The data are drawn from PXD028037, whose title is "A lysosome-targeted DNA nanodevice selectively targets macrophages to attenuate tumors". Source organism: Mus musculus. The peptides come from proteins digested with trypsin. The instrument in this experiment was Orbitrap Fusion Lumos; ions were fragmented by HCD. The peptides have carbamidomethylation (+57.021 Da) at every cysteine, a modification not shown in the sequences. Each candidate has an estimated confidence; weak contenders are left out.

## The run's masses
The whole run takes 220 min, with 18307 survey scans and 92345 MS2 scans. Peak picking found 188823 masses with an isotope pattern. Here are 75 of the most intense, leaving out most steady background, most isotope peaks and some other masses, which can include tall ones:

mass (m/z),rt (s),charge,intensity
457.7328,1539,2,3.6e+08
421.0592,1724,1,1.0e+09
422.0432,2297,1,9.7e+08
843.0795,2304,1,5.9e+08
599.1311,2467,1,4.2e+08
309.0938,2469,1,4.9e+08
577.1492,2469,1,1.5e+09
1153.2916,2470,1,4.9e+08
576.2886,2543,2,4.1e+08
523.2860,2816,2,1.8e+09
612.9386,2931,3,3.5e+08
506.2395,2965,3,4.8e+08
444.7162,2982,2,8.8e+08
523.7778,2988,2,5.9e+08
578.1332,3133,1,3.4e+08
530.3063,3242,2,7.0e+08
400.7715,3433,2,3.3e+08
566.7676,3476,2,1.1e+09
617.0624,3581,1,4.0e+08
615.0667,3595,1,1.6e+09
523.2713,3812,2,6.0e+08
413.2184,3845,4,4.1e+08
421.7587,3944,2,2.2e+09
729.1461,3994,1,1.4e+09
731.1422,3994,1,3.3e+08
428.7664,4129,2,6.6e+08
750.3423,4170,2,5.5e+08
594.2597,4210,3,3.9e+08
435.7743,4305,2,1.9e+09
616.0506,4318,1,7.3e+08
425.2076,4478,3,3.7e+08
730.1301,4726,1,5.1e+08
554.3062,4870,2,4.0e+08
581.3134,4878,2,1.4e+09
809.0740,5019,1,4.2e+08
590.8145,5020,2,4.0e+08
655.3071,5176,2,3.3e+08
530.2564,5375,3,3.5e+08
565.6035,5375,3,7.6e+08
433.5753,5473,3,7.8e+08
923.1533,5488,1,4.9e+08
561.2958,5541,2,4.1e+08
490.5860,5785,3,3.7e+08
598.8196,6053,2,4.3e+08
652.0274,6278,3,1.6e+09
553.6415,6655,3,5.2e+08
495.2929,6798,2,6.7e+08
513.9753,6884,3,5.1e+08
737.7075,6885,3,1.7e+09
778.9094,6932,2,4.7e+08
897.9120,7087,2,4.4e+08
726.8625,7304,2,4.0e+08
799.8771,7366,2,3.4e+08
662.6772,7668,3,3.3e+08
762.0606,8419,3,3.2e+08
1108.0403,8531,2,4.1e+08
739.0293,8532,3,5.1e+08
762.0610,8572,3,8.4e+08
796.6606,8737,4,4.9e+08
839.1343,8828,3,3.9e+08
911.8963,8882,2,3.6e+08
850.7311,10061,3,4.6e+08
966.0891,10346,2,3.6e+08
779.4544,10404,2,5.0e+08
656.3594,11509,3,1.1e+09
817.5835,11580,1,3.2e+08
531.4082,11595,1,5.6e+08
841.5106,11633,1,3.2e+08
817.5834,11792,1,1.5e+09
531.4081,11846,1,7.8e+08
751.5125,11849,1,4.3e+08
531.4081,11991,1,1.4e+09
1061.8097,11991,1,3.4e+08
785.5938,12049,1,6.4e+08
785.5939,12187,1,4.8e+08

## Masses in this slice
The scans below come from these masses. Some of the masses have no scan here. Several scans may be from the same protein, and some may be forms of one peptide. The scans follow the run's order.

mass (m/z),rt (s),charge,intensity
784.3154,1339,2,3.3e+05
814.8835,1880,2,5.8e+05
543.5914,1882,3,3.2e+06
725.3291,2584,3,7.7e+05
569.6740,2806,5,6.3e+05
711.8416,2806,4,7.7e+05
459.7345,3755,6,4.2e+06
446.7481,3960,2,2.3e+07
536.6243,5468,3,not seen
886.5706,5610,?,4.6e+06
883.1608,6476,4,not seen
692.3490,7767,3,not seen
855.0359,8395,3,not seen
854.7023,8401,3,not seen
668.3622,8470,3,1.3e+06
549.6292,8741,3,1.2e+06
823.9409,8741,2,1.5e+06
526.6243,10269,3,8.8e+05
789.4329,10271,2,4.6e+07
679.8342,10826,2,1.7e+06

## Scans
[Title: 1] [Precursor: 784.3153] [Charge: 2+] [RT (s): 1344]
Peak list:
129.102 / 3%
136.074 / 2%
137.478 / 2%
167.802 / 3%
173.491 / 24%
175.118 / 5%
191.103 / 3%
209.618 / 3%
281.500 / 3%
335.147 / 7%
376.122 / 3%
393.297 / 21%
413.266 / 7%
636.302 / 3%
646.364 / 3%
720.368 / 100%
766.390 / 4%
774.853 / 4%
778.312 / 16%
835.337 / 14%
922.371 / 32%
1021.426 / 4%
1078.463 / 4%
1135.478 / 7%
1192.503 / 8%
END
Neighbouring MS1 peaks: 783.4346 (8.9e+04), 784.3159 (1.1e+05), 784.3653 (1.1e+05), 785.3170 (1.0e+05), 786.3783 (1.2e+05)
Call: SAGCGGGVSGPGSSDCR
Confidence in the match: very high
From: Ral guanine nucleotide dissociation stimulator-like 2 (Rgl2, Q61193)
Peak identities: {"175.118": "y1", "335.147": "y2", "778.312": "y7", "835.337": "y8", "922.371": "y9", "1021.426": "y10", "1078.463": "y11", "1135.478": "y12", "1192.503": "y13", "376.122": "b4"}

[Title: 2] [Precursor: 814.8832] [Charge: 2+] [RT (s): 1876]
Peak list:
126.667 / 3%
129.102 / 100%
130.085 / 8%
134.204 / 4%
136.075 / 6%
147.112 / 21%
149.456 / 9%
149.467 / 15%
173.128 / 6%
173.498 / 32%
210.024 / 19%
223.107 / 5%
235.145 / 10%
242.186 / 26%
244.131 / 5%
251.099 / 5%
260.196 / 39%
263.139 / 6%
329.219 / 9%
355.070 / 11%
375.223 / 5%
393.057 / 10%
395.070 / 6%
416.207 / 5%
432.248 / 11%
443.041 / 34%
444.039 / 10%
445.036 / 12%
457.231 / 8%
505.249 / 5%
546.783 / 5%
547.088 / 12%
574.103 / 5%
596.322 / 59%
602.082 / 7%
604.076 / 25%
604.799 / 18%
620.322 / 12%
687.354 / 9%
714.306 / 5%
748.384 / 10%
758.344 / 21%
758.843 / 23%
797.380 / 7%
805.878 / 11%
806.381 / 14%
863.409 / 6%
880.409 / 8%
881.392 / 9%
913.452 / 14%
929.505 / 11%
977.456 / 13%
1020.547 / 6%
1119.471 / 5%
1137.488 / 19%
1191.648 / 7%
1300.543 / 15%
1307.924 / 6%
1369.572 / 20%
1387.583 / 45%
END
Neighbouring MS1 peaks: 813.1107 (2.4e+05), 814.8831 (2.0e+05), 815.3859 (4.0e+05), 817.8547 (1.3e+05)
Call: LKSYCNDQSTGDIK
Confidence in the match: very high
From: Hypoxanthine-guanine phosphoribosyltransferase (Hprt1, P00493)
Peak identities: {"147.112": "y1", "260.196": "y2", "375.223": "y3", "432.248": "y4", "620.322": "y6", "748.384": "y7", "863.409": "y8", "977.456": "y9", "1137.488": "y10", "1300.543": "y11", "1387.583": "y12", "758.344": "y13^2", "242.186": "b2", "329.219": "b3", "881.392": "b7", "1369.572": "b12", "129.102": "y1-H2O", "130.085": "y1-NH3", "1119.471": "y10-H2O", "805.878": "precursor-H2O^2", "806.381": "precursor-NH3^2", "136.075": "imm Y", "758.843": "y13^2 13C"}

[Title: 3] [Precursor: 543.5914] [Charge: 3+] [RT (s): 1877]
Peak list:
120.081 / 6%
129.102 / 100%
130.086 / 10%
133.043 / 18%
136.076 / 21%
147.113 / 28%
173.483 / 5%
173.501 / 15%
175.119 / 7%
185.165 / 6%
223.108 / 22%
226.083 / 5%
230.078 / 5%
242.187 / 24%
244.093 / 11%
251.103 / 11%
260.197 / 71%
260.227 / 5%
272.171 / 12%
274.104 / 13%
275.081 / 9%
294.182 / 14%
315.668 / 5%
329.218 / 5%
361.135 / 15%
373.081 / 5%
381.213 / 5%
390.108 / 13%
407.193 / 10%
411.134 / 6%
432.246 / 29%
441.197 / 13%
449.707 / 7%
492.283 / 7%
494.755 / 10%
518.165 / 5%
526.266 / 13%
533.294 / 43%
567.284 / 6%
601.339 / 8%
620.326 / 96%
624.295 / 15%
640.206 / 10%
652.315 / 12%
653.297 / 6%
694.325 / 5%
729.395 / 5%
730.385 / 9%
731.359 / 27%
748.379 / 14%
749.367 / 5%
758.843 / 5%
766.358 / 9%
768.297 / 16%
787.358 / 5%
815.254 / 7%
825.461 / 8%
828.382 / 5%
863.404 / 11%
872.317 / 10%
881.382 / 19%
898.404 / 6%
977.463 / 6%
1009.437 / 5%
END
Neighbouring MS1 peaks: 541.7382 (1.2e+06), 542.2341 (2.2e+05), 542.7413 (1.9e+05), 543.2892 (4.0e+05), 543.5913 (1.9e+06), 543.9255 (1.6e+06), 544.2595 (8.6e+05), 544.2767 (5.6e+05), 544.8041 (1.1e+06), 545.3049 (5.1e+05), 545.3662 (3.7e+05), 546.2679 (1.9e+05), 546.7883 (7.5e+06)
The same neutral mass as scan 2, at another charge and at about the same time. Shared peaks include scan 2's b7, y1, y2, y4, y6, y7, y8 and y9.
Call: LKSYCNDQSTGDIK
Confidence in the match: very high
From: Hypoxanthine-guanine phosphoribosyltransferase (Hprt1, P00493)
Peak identities: {"147.113": "y1", "260.197": "y2", "432.246": "y4", "533.294": "y5", "620.326": "y6", "748.379": "y7", "863.404": "y8", "977.463": "y9", "242.187": "b2", "329.218": "b3", "492.283": "b4", "652.315": "b5", "766.358": "b6", "881.382": "b7", "441.197": "b7^2", "1009.437": "b8", "129.102": "y1-H2O", "130.086": "y1-NH3", "731.359": "y7-NH3", "223.108": "internal SY-CO", "230.078": "internal ND", "244.093": "internal DQ", "251.103": "internal SY", "274.104": "internal TGD", "275.081": "internal CN", "361.135": "internal STGD", "390.108": "internal CND", "411.134": "internal SYC", "518.165": "internal CNDQ", "133.043": "imm C(cam)", "136.076": "imm Y"}

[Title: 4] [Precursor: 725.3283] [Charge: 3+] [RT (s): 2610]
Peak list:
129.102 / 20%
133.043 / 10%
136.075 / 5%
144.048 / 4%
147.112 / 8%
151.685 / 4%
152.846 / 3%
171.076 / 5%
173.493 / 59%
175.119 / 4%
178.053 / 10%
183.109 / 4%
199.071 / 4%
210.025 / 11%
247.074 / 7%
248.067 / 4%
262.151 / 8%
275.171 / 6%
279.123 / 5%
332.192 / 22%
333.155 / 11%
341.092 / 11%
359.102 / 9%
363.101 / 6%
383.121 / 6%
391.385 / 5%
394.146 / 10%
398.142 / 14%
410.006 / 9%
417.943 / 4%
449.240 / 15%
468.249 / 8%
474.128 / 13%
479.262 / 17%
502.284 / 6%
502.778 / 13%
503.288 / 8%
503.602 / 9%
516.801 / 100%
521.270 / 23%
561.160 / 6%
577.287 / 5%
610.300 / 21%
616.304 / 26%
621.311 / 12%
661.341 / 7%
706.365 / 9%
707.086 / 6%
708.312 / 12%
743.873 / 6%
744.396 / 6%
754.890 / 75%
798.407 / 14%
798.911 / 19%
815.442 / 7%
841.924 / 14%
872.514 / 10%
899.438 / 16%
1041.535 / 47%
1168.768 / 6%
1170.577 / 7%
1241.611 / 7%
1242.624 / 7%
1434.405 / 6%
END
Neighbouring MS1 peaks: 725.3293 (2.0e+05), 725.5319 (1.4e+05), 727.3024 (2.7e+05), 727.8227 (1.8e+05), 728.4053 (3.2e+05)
Call: ESCDSSPGLAEPEAKPQESR
Confidence in the match: very high
From: Transforming acidic coiled-coil-containing protein 1 (Tacc1, Q6Y685)
Peak identities: {"175.119": "y1", "262.151": "y2", "616.304": "y5", "744.396": "y6", "815.442": "y7", "1041.535": "y9", "521.270": "y9^2", "1170.577": "y10", "1241.611": "y11", "621.311": "y11^2", "706.365": "y13^2", "754.890": "y14^2", "798.407": "y15^2", "841.924": "y16^2", "899.438": "y17^2", "199.071": "b2-H2O", "359.102": "b3-H2O", "474.128": "b4-H2O", "561.160": "b5-H2O", "363.101": "internal SCD", "468.249": "internal PGLAE", "133.043": "imm C(cam)", "798.911": "y15^2 13C", "1242.624": "y11 13C"}

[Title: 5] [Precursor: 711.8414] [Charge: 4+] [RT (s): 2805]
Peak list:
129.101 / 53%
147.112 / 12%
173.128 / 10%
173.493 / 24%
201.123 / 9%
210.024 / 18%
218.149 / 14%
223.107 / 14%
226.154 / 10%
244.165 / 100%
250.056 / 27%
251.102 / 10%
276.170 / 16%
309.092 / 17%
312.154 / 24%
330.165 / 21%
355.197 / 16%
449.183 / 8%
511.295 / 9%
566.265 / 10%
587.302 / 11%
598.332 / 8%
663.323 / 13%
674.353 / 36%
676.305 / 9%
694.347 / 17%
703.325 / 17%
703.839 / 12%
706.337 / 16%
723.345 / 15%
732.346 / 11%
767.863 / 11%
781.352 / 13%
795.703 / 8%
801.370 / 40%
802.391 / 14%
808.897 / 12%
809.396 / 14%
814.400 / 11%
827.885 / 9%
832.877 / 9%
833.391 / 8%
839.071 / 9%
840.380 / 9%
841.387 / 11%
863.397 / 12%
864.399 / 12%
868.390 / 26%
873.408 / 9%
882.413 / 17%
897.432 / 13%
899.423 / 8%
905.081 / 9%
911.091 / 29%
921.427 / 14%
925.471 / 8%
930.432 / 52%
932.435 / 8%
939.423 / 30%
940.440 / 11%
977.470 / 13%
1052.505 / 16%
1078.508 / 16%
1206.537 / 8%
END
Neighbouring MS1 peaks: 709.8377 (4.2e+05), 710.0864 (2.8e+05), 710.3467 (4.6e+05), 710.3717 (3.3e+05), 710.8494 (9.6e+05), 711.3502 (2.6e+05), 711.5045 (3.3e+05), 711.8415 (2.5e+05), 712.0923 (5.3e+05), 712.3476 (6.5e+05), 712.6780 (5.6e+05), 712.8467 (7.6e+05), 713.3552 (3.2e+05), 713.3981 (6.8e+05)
Call: ISEIPNRDGHATDEEKLASTSSCAQK
Confidence in the match: very high
From: Transforming acidic coiled-coil-containing protein 1 (Tacc1, Q6Y685)
Peak identities: {"147.112": "y1", "781.352": "y7", "868.390": "y8", "939.423": "y9", "1052.505": "y10", "827.885": "y15^2", "863.397": "y16^2", "801.370": "y22^3", "839.071": "y23^3", "911.091": "y25^3", "201.123": "b2", "330.165": "b3", "925.471": "b8", "703.839": "b13^2", "832.877": "b15^2", "129.101": "y1-H2O", "921.427": "y9-H2O", "312.154": "b3-H2O", "173.128": "a2"}

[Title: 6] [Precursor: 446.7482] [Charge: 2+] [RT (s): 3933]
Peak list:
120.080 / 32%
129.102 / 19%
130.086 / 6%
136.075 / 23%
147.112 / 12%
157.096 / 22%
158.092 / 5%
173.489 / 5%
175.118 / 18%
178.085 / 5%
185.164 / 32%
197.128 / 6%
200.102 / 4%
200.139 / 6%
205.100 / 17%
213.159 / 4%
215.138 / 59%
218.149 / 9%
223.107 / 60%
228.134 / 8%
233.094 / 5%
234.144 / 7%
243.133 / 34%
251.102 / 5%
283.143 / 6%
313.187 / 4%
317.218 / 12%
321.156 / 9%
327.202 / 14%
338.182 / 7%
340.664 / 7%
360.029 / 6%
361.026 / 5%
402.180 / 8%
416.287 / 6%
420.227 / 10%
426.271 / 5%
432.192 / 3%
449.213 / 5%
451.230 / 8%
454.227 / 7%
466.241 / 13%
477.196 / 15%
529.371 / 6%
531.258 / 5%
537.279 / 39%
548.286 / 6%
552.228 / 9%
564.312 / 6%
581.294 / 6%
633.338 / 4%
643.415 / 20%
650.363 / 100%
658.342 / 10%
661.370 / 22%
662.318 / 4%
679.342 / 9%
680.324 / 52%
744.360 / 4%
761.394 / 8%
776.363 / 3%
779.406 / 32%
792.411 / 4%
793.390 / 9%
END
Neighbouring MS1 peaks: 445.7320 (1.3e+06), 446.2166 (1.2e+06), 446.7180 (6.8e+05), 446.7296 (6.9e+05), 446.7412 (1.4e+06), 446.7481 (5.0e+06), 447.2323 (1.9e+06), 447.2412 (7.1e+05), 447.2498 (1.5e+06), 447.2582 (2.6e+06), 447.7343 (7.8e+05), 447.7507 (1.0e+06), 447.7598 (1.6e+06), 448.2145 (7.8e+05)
Call: LELAQYR
Confidence in the match: very high
From: ATP synthase F(1) complex subunit alpha, mitochondrial (Atp5f1a, Q03265)
Peak identities: {"175.118": "y1", "338.182": "y2", "466.241": "y3", "537.279": "y4", "650.363": "y5", "779.406": "y6", "243.133": "b2", "158.092": "y1-NH3", "321.156": "y2-NH3", "449.213": "y3-NH3", "633.338": "y5-NH3", "761.394": "y6-H2O", "215.138": "a2", "313.187": "internal LAQ", "136.075": "imm Y"}
Likely co-fragmented peptide: SYNLVVAK, charge 2, m/z 447.26; its peaks: y1 147.112, y2 218.149, b2 251.102, y3 317.218, y4 416.287, y5 529.371, y6 643.415

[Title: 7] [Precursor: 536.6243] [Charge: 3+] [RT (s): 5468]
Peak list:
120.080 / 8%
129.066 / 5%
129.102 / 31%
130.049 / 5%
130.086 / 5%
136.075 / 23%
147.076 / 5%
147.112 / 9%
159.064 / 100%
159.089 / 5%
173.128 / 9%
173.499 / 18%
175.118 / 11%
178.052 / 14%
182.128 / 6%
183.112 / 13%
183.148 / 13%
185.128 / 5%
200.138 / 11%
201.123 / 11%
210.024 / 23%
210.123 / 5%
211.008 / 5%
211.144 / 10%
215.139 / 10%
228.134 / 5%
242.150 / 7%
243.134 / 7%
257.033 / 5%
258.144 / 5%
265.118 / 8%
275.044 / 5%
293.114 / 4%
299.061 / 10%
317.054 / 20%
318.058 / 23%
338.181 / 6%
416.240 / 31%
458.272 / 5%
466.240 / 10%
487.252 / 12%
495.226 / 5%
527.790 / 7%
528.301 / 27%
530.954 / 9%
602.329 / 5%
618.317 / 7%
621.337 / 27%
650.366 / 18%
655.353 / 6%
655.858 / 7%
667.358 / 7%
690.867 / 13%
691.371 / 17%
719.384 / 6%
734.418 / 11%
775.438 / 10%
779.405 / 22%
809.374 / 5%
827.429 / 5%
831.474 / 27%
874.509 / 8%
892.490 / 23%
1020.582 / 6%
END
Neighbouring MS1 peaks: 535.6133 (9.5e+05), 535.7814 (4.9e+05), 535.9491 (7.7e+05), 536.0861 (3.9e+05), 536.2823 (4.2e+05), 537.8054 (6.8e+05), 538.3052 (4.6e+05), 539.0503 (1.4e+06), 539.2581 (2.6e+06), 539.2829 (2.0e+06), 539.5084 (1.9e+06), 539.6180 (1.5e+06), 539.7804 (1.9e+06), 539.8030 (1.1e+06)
Compared with scan 6, this peptide measures about 715.37 Da heavier. Recurring here: scan 6's y1, y2, y3, y5 and y6.
Call: QVAGTMKLELAQYR
Confidence in the match: very high
From: ATP synthase F(1) complex subunit alpha, mitochondrial (Atp5f1a, Q03265)
Peak identities: {"175.118": "y1", "338.181": "y2", "466.240": "y3", "650.366": "y5", "779.405": "y6", "892.490": "y7", "1020.582": "y8", "655.353": "y11^2", "690.867": "y12^2", "228.134": "b2", "618.317": "y10-NH3^2", "210.123": "b2-H2O", "527.790": "b10-NH3^2", "200.138": "a2", "530.954": "precursor-NH3^3", "136.075": "imm Y", "655.858": "y11^2 13C", "691.371": "y12^2 13C"}

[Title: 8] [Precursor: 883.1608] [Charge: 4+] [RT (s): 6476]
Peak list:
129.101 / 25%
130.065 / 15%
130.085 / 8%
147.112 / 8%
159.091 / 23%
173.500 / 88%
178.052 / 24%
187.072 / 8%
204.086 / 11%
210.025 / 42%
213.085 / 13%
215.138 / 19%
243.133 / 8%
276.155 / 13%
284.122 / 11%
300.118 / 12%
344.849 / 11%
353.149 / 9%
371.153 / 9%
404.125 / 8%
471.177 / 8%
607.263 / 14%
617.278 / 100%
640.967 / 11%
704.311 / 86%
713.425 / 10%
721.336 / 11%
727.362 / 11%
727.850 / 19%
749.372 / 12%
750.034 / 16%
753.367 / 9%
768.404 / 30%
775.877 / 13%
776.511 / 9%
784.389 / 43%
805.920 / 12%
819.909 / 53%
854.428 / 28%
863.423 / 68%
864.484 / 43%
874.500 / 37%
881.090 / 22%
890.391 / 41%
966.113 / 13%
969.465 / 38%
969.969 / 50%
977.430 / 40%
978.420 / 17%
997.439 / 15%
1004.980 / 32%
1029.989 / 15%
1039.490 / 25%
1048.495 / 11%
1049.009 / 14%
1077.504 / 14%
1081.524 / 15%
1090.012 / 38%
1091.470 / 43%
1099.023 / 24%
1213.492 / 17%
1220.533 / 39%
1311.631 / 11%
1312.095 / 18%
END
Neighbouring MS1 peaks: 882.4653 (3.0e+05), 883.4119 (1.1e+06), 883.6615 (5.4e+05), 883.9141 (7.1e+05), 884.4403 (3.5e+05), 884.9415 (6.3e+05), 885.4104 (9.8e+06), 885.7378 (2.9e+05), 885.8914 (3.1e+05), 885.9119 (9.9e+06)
Call: RPAGQQDEDTDKLLASPDASTLENSWSPDEEK
Confidence in the match: very high
From: V-type proton ATPase subunit a (Tcirg1, Q91W06)
Peak identities: {"147.112": "y1", "276.155": "y2", "617.278": "y5", "704.311": "y6", "890.391": "y7", "977.430": "y8", "1091.470": "y9", "753.367": "b7", "997.439": "b9", "1213.492": "b11", "607.263": "b11^2", "727.850": "b13^2", "784.389": "b14^2", "819.909": "b15^2", "863.423": "b16^2", "969.465": "b18^2", "1004.980": "b19^2", "1048.495": "b20^2", "1099.023": "b21^2", "129.101": "y1-H2O", "130.085": "y1-NH3", "775.877": "b14-NH3^2", "854.428": "b16-H2O^2", "1039.490": "b20-H2O^2", "1090.012": "b21-H2O^2", "1311.631": "b25-H2O^2", "1312.095": "b25-NH3^2", "187.072": "internal DA", "215.138": "internal TL", "243.133": "internal LE", "284.122": "internal PDA", "300.118": "internal SPD", "471.177": "internal PDEE", "159.091": "imm W", "969.969": "b18^2 13C"}

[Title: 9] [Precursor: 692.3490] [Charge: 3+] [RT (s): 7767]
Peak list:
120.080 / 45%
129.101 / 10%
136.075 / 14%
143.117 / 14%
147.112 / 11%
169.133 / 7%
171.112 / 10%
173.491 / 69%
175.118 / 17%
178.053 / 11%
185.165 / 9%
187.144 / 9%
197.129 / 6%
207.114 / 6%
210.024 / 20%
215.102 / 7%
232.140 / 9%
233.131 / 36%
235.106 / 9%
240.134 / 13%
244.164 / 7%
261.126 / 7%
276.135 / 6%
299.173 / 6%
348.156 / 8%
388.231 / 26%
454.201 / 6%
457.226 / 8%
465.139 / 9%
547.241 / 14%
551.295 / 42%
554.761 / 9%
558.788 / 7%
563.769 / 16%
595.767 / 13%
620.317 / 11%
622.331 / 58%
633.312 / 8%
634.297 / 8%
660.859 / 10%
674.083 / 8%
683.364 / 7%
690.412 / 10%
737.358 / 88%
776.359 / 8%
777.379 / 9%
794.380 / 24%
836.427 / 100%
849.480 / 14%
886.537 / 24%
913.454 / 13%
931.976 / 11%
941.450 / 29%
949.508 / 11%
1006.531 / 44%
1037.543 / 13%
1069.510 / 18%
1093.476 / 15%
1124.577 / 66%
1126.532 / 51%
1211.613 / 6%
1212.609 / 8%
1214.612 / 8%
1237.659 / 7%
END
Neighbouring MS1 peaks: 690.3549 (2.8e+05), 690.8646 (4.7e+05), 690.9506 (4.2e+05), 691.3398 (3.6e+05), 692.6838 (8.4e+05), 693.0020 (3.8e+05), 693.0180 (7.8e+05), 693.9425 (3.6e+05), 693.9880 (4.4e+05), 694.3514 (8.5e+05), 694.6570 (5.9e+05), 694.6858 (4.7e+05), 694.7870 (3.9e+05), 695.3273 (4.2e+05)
Call: TNRFTSSFQGIVDAYGVGR
Confidence in the match: very high
From: V-type proton ATPase subunit a (Tcirg1, Q91W06)
Peak identities: {"175.118": "y1", "232.140": "y2", "388.231": "y4", "551.295": "y5", "622.331": "y6", "737.358": "y7", "836.427": "y8", "949.508": "y9", "1006.531": "y10", "620.317": "b5", "794.380": "b7", "941.450": "b8", "1069.510": "b9", "1126.532": "b10", "563.769": "b10^2", "554.761": "b10-H2O^2", "913.454": "b17-H2O^2", "143.117": "internal GI-CO", "171.112": "internal GI", "207.114": "internal SF-CO", "215.102": "internal VD", "235.106": "internal SF", "276.135": "internal FQ", "299.173": "internal QGI", "120.080": "imm F", "136.075": "imm Y"}

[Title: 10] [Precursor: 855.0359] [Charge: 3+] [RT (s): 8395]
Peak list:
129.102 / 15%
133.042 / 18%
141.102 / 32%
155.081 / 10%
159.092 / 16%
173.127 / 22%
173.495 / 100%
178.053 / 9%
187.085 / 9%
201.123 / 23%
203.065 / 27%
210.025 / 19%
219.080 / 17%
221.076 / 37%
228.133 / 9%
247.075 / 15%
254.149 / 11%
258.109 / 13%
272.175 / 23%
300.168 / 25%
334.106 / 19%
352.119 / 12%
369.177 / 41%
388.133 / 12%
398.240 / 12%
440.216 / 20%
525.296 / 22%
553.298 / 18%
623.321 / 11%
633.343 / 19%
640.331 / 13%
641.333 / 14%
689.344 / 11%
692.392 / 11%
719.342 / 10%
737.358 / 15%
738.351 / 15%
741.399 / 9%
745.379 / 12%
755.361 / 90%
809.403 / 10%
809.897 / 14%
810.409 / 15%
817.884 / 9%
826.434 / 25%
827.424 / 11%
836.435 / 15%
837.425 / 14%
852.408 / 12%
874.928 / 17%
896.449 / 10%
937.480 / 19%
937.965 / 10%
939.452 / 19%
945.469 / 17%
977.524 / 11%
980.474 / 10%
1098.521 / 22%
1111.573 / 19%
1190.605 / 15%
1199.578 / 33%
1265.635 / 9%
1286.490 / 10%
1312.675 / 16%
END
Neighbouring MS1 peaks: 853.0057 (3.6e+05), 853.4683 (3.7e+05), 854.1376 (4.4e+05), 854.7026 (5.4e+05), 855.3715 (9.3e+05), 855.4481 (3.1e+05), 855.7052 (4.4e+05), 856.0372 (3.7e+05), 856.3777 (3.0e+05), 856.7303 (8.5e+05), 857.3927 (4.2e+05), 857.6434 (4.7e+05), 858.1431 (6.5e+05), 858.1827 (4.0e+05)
Call: IWGPAPFIDHQNIEEECSSMDS isolated at M+1
Confidence in the match: low
From: WD repeat-containing protein 26 (Wdr26, Q8C6G8), if the peptide is right
Peak identities: {"221.076": "y2", "352.119": "y3", "300.168": "b2", "745.379": "b13^2", "809.897": "b14^2", "203.065": "y2-H2O", "334.106": "y3-H2O", "272.175": "a2", "133.042": "imm C(cam)", "159.092": "imm W"}

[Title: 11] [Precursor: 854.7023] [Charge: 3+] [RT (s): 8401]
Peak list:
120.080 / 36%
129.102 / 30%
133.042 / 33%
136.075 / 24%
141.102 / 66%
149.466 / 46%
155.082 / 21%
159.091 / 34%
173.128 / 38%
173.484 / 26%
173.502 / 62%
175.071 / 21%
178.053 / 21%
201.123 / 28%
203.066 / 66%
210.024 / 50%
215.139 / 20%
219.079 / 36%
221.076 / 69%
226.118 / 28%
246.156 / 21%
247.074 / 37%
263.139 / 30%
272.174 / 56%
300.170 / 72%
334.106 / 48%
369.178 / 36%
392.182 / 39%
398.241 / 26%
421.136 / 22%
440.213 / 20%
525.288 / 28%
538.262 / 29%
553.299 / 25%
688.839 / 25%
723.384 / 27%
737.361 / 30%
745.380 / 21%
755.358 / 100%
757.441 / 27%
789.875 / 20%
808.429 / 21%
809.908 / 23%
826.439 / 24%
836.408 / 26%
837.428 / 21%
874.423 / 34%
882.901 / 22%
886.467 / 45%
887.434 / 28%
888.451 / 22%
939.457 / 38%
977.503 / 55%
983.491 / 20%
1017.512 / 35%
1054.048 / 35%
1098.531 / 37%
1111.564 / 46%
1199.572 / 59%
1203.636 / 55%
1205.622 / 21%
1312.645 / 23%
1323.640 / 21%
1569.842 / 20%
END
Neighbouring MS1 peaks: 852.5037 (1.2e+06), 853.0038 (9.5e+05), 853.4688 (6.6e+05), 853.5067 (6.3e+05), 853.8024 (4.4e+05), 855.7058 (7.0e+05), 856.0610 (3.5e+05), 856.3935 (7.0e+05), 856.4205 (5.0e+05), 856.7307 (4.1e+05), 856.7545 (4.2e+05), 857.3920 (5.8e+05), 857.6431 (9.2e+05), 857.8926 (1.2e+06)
Call: IWGPAPFIDHQNIEEECSSMDS
Confidence in the match: high
From: WD repeat-containing protein 26 (Wdr26, Q8C6G8)
Peak identities: {"221.076": "y2", "300.170": "b2", "688.839": "b12^2", "745.380": "b13^2", "809.908": "b14^2", "874.423": "b15^2", "203.066": "y2-H2O", "334.106": "y3-H2O", "421.136": "y4-H2O", "272.174": "a2", "226.118": "internal GPA", "120.080": "imm F", "133.042": "imm C(cam)", "159.091": "imm W"}

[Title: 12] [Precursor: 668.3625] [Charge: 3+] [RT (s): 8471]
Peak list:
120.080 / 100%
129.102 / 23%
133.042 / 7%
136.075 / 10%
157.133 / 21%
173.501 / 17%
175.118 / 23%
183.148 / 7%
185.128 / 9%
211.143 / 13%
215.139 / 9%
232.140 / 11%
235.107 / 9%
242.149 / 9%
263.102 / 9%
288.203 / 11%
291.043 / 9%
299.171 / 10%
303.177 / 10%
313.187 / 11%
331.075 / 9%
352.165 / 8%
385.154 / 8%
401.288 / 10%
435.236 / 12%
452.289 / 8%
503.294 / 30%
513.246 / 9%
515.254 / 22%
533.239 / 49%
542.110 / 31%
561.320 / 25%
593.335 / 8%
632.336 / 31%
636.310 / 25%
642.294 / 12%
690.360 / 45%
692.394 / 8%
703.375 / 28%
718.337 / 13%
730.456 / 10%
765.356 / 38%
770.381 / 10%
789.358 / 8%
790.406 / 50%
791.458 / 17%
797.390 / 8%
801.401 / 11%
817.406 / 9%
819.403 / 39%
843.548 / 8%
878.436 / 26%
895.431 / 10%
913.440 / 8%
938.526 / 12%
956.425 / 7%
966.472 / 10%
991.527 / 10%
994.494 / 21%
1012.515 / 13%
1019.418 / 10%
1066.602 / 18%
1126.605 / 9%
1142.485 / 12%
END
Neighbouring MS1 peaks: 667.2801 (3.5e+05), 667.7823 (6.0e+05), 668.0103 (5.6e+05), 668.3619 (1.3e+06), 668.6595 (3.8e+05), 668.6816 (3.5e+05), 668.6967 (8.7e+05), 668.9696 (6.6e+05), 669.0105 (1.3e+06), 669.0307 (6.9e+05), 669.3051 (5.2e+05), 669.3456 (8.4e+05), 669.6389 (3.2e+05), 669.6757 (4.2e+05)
Call: IGAIHTVVFAGFSAESLAGR
Confidence in the match: very high
From: Acetyl-coenzyme A synthetase 2-like, mitochondrial (Acss1, Q99NB1)
Peak identities: {"175.118": "y1", "232.140": "y2", "303.177": "y3", "503.294": "y5", "632.336": "y6", "703.375": "y7", "790.406": "y8", "994.494": "y10", "242.149": "b3", "593.335": "b6", "1066.602": "b11", "120.080": "imm F"}
Likely co-fragmented peptide: KDPELWGSVLLESNPYR, charge 3, m/z 668.35; its peaks: y3 435.236, y5 636.310, y6 765.356, y7 878.436, b8 913.440, y8 991.527, b9 1012.515

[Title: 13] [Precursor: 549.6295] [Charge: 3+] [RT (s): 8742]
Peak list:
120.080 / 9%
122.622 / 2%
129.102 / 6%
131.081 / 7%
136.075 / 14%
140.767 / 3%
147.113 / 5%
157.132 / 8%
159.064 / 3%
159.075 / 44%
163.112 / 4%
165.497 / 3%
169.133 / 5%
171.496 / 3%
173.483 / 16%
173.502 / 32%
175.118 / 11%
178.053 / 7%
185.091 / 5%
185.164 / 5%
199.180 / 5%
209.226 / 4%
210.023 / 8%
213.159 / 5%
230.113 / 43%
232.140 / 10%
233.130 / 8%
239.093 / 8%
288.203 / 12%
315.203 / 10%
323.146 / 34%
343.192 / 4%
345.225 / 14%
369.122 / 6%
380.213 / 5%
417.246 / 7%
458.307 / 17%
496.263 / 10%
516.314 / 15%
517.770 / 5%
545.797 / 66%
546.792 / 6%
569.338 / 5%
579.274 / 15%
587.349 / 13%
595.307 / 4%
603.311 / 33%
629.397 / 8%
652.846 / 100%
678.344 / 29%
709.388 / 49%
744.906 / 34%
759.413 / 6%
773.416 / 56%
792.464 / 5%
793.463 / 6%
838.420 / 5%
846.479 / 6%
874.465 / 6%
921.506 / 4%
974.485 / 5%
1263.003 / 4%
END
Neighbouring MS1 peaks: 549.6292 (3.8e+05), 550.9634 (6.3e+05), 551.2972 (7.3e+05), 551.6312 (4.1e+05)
Call: TGAIVDVPVGEELLGR plus a sodium ion in place of a proton (+21.982 Da), site not determined
Confidence in the match: high
From: ATP synthase F(1) complex subunit alpha, mitochondrial (Atp5f1a, Q03265)
Peak identities: {"175.118": "y1", "232.140": "y2", "345.225": "y3", "458.307": "y4", "587.349": "y5", "773.416": "y7", "603.311": "y11^2", "652.846": "y12^2", "709.388": "y13^2", "744.906": "y14^2", "159.075": "b2", "230.113": "b3", "343.192": "b4", "579.274": "b6", "678.344": "b7", "874.465": "b9", "569.338": "y5-H2O", "131.081": "a2", "315.203": "a4", "185.164": "internal IV-CO", "213.159": "internal IV"}

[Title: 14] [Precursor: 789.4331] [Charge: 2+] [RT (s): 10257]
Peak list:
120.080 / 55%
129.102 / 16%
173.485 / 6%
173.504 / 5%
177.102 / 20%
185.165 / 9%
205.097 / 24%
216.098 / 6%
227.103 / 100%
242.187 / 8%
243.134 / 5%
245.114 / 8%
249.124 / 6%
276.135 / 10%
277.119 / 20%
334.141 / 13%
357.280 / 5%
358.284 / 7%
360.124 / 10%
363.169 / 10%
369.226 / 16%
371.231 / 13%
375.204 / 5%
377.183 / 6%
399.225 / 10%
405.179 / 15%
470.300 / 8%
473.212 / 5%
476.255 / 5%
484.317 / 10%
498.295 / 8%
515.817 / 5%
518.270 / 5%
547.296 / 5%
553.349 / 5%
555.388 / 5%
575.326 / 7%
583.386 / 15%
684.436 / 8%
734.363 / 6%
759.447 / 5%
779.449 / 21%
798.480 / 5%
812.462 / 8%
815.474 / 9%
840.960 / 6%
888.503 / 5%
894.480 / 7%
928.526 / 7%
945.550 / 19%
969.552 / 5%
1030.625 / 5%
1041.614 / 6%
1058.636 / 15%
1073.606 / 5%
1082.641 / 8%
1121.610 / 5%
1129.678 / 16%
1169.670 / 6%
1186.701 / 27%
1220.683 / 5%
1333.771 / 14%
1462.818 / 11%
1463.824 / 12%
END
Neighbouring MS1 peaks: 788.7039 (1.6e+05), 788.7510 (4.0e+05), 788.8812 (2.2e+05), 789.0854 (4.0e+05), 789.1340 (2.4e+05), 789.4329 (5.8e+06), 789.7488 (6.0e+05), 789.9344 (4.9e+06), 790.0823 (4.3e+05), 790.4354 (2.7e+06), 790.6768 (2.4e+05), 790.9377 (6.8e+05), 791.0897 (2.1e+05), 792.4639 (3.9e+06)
Call: LKEIVTNFLAGFEP
Confidence in the match: very high
From: ATP synthase F(1) complex subunit alpha, mitochondrial (Atp5f1a, Q03265)
Peak identities: {"245.114": "y2", "242.187": "b2", "371.231": "b3", "484.317": "b4", "583.386": "b5", "684.436": "b6", "798.480": "b7", "945.550": "b8", "1058.636": "b9", "1129.678": "b10", "1186.701": "b11", "1333.771": "b12", "1462.818": "b13", "227.103": "y2-H2O", "928.526": "b8-NH3", "1041.614": "b9-NH3", "1169.670": "b11-NH3", "555.388": "a5", "177.102": "internal GF-CO", "205.097": "internal GF", "216.098": "internal TN", "243.134": "internal EI", "249.124": "internal FE-CO", "276.135": "internal AGF", "277.119": "internal FE", "334.141": "internal GFE", "363.169": "internal TNF", "375.204": "internal NFL", "405.179": "internal AGFE", "470.300": "internal KEIV", "476.255": "internal TNFL", "120.080": "imm F", "1463.824": "b13 13C"}
Likely co-fragmented peptide: VPPPLPDVPGICMVDPEALPPR, charge 3, m/z 789.41; its peaks: y3 369.226, y5 553.349, y7 779.449, b8 815.474, y8 894.480, b10 969.552, b11 1082.641

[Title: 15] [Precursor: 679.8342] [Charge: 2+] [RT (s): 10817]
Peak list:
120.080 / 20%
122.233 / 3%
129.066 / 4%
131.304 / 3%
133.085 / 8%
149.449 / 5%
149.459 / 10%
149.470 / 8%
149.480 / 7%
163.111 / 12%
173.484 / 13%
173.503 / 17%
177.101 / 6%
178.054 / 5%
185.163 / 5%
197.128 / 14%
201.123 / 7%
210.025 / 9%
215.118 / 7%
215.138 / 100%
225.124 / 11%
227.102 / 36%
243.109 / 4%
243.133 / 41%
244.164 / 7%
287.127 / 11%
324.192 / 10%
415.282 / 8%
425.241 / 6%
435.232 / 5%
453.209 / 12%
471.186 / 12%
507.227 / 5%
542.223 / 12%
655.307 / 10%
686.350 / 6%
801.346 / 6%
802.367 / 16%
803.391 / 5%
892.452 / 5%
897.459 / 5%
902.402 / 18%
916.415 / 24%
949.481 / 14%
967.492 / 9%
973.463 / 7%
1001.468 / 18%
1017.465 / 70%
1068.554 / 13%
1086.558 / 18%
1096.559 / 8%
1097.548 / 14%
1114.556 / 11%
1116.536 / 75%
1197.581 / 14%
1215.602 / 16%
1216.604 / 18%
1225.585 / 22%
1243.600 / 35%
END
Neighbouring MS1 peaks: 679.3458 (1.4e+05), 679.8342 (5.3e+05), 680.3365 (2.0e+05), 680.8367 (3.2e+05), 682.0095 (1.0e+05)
Call: not identified

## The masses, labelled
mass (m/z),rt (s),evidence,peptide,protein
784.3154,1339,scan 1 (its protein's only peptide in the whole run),SAGCGGGVSGPGSSDCR,Rgl2 (rests on one peptide)
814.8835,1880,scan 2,LKSYCNDQSTGDIK,Hprt1
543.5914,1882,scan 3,LKSYCNDQSTGDIK,Hprt1
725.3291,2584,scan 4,ESCDSSPGLAEPEAKPQESR,Tacc1
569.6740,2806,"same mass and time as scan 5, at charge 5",ISEIPNRDGHATDEEKLASTSSCAQK,Tacc1
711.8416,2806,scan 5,ISEIPNRDGHATDEEKLASTSSCAQK,Tacc1
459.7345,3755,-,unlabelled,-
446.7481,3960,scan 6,LELAQYR,Atp5f1a
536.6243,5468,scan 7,QVAGTMKLELAQYR,Atp5f1a
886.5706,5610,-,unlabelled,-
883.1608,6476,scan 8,RPAGQQDEDTDKLLASPDASTLENSWSPDEEK,Tcirg1
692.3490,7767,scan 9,TNRFTSSFQGIVDAYGVGR,Tcirg1
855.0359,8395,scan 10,IWGPAPFIDHQNIEEECSSMDS isolated at M+1 (uncertain),"Wdr26, if the peptide is right"
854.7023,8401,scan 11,IWGPAPFIDHQNIEEECSSMDS,Wdr26
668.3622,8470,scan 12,IGAIHTVVFAGFSAESLAGR,Acss1
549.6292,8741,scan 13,"TGAIVDVPVGEELLGR, carrying a sodium ion in place of a proton (+21.982 Da) at an undetermined site",Atp5f1a
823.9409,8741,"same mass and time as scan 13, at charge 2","TGAIVDVPVGEELLGR and a sodium ion in place of a proton (+21.982 Da), position not fixed by the fragments",Atp5f1a
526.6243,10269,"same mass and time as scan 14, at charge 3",LKEIVTNFLAGFEP,Atp5f1a
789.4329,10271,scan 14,LKEIVTNFLAGFEP,Atp5f1a
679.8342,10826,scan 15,unlabelled,-

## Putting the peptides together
- Scans 4 and 5: 2 peptides of Transforming acidic coiled-coil-containing protein 1 (Tacc1, Q6Y685). These scans cover residues 77-96 and 490-515 of its 774 residues.
- Scans 6, 7, 13 and 14: 4 peptides of ATP synthase F(1) complex subunit alpha, mitochondrial (Atp5f1a, Q03265). These scans cover residues 134-149, 428-441 and 540-553 of its 553 residues.
- Scans 8 and 9: 2 peptides of V-type proton ATPase subunit a (Tcirg1, Q91W06). These scans cover residues 365-383 and 669-700 of its 834 residues.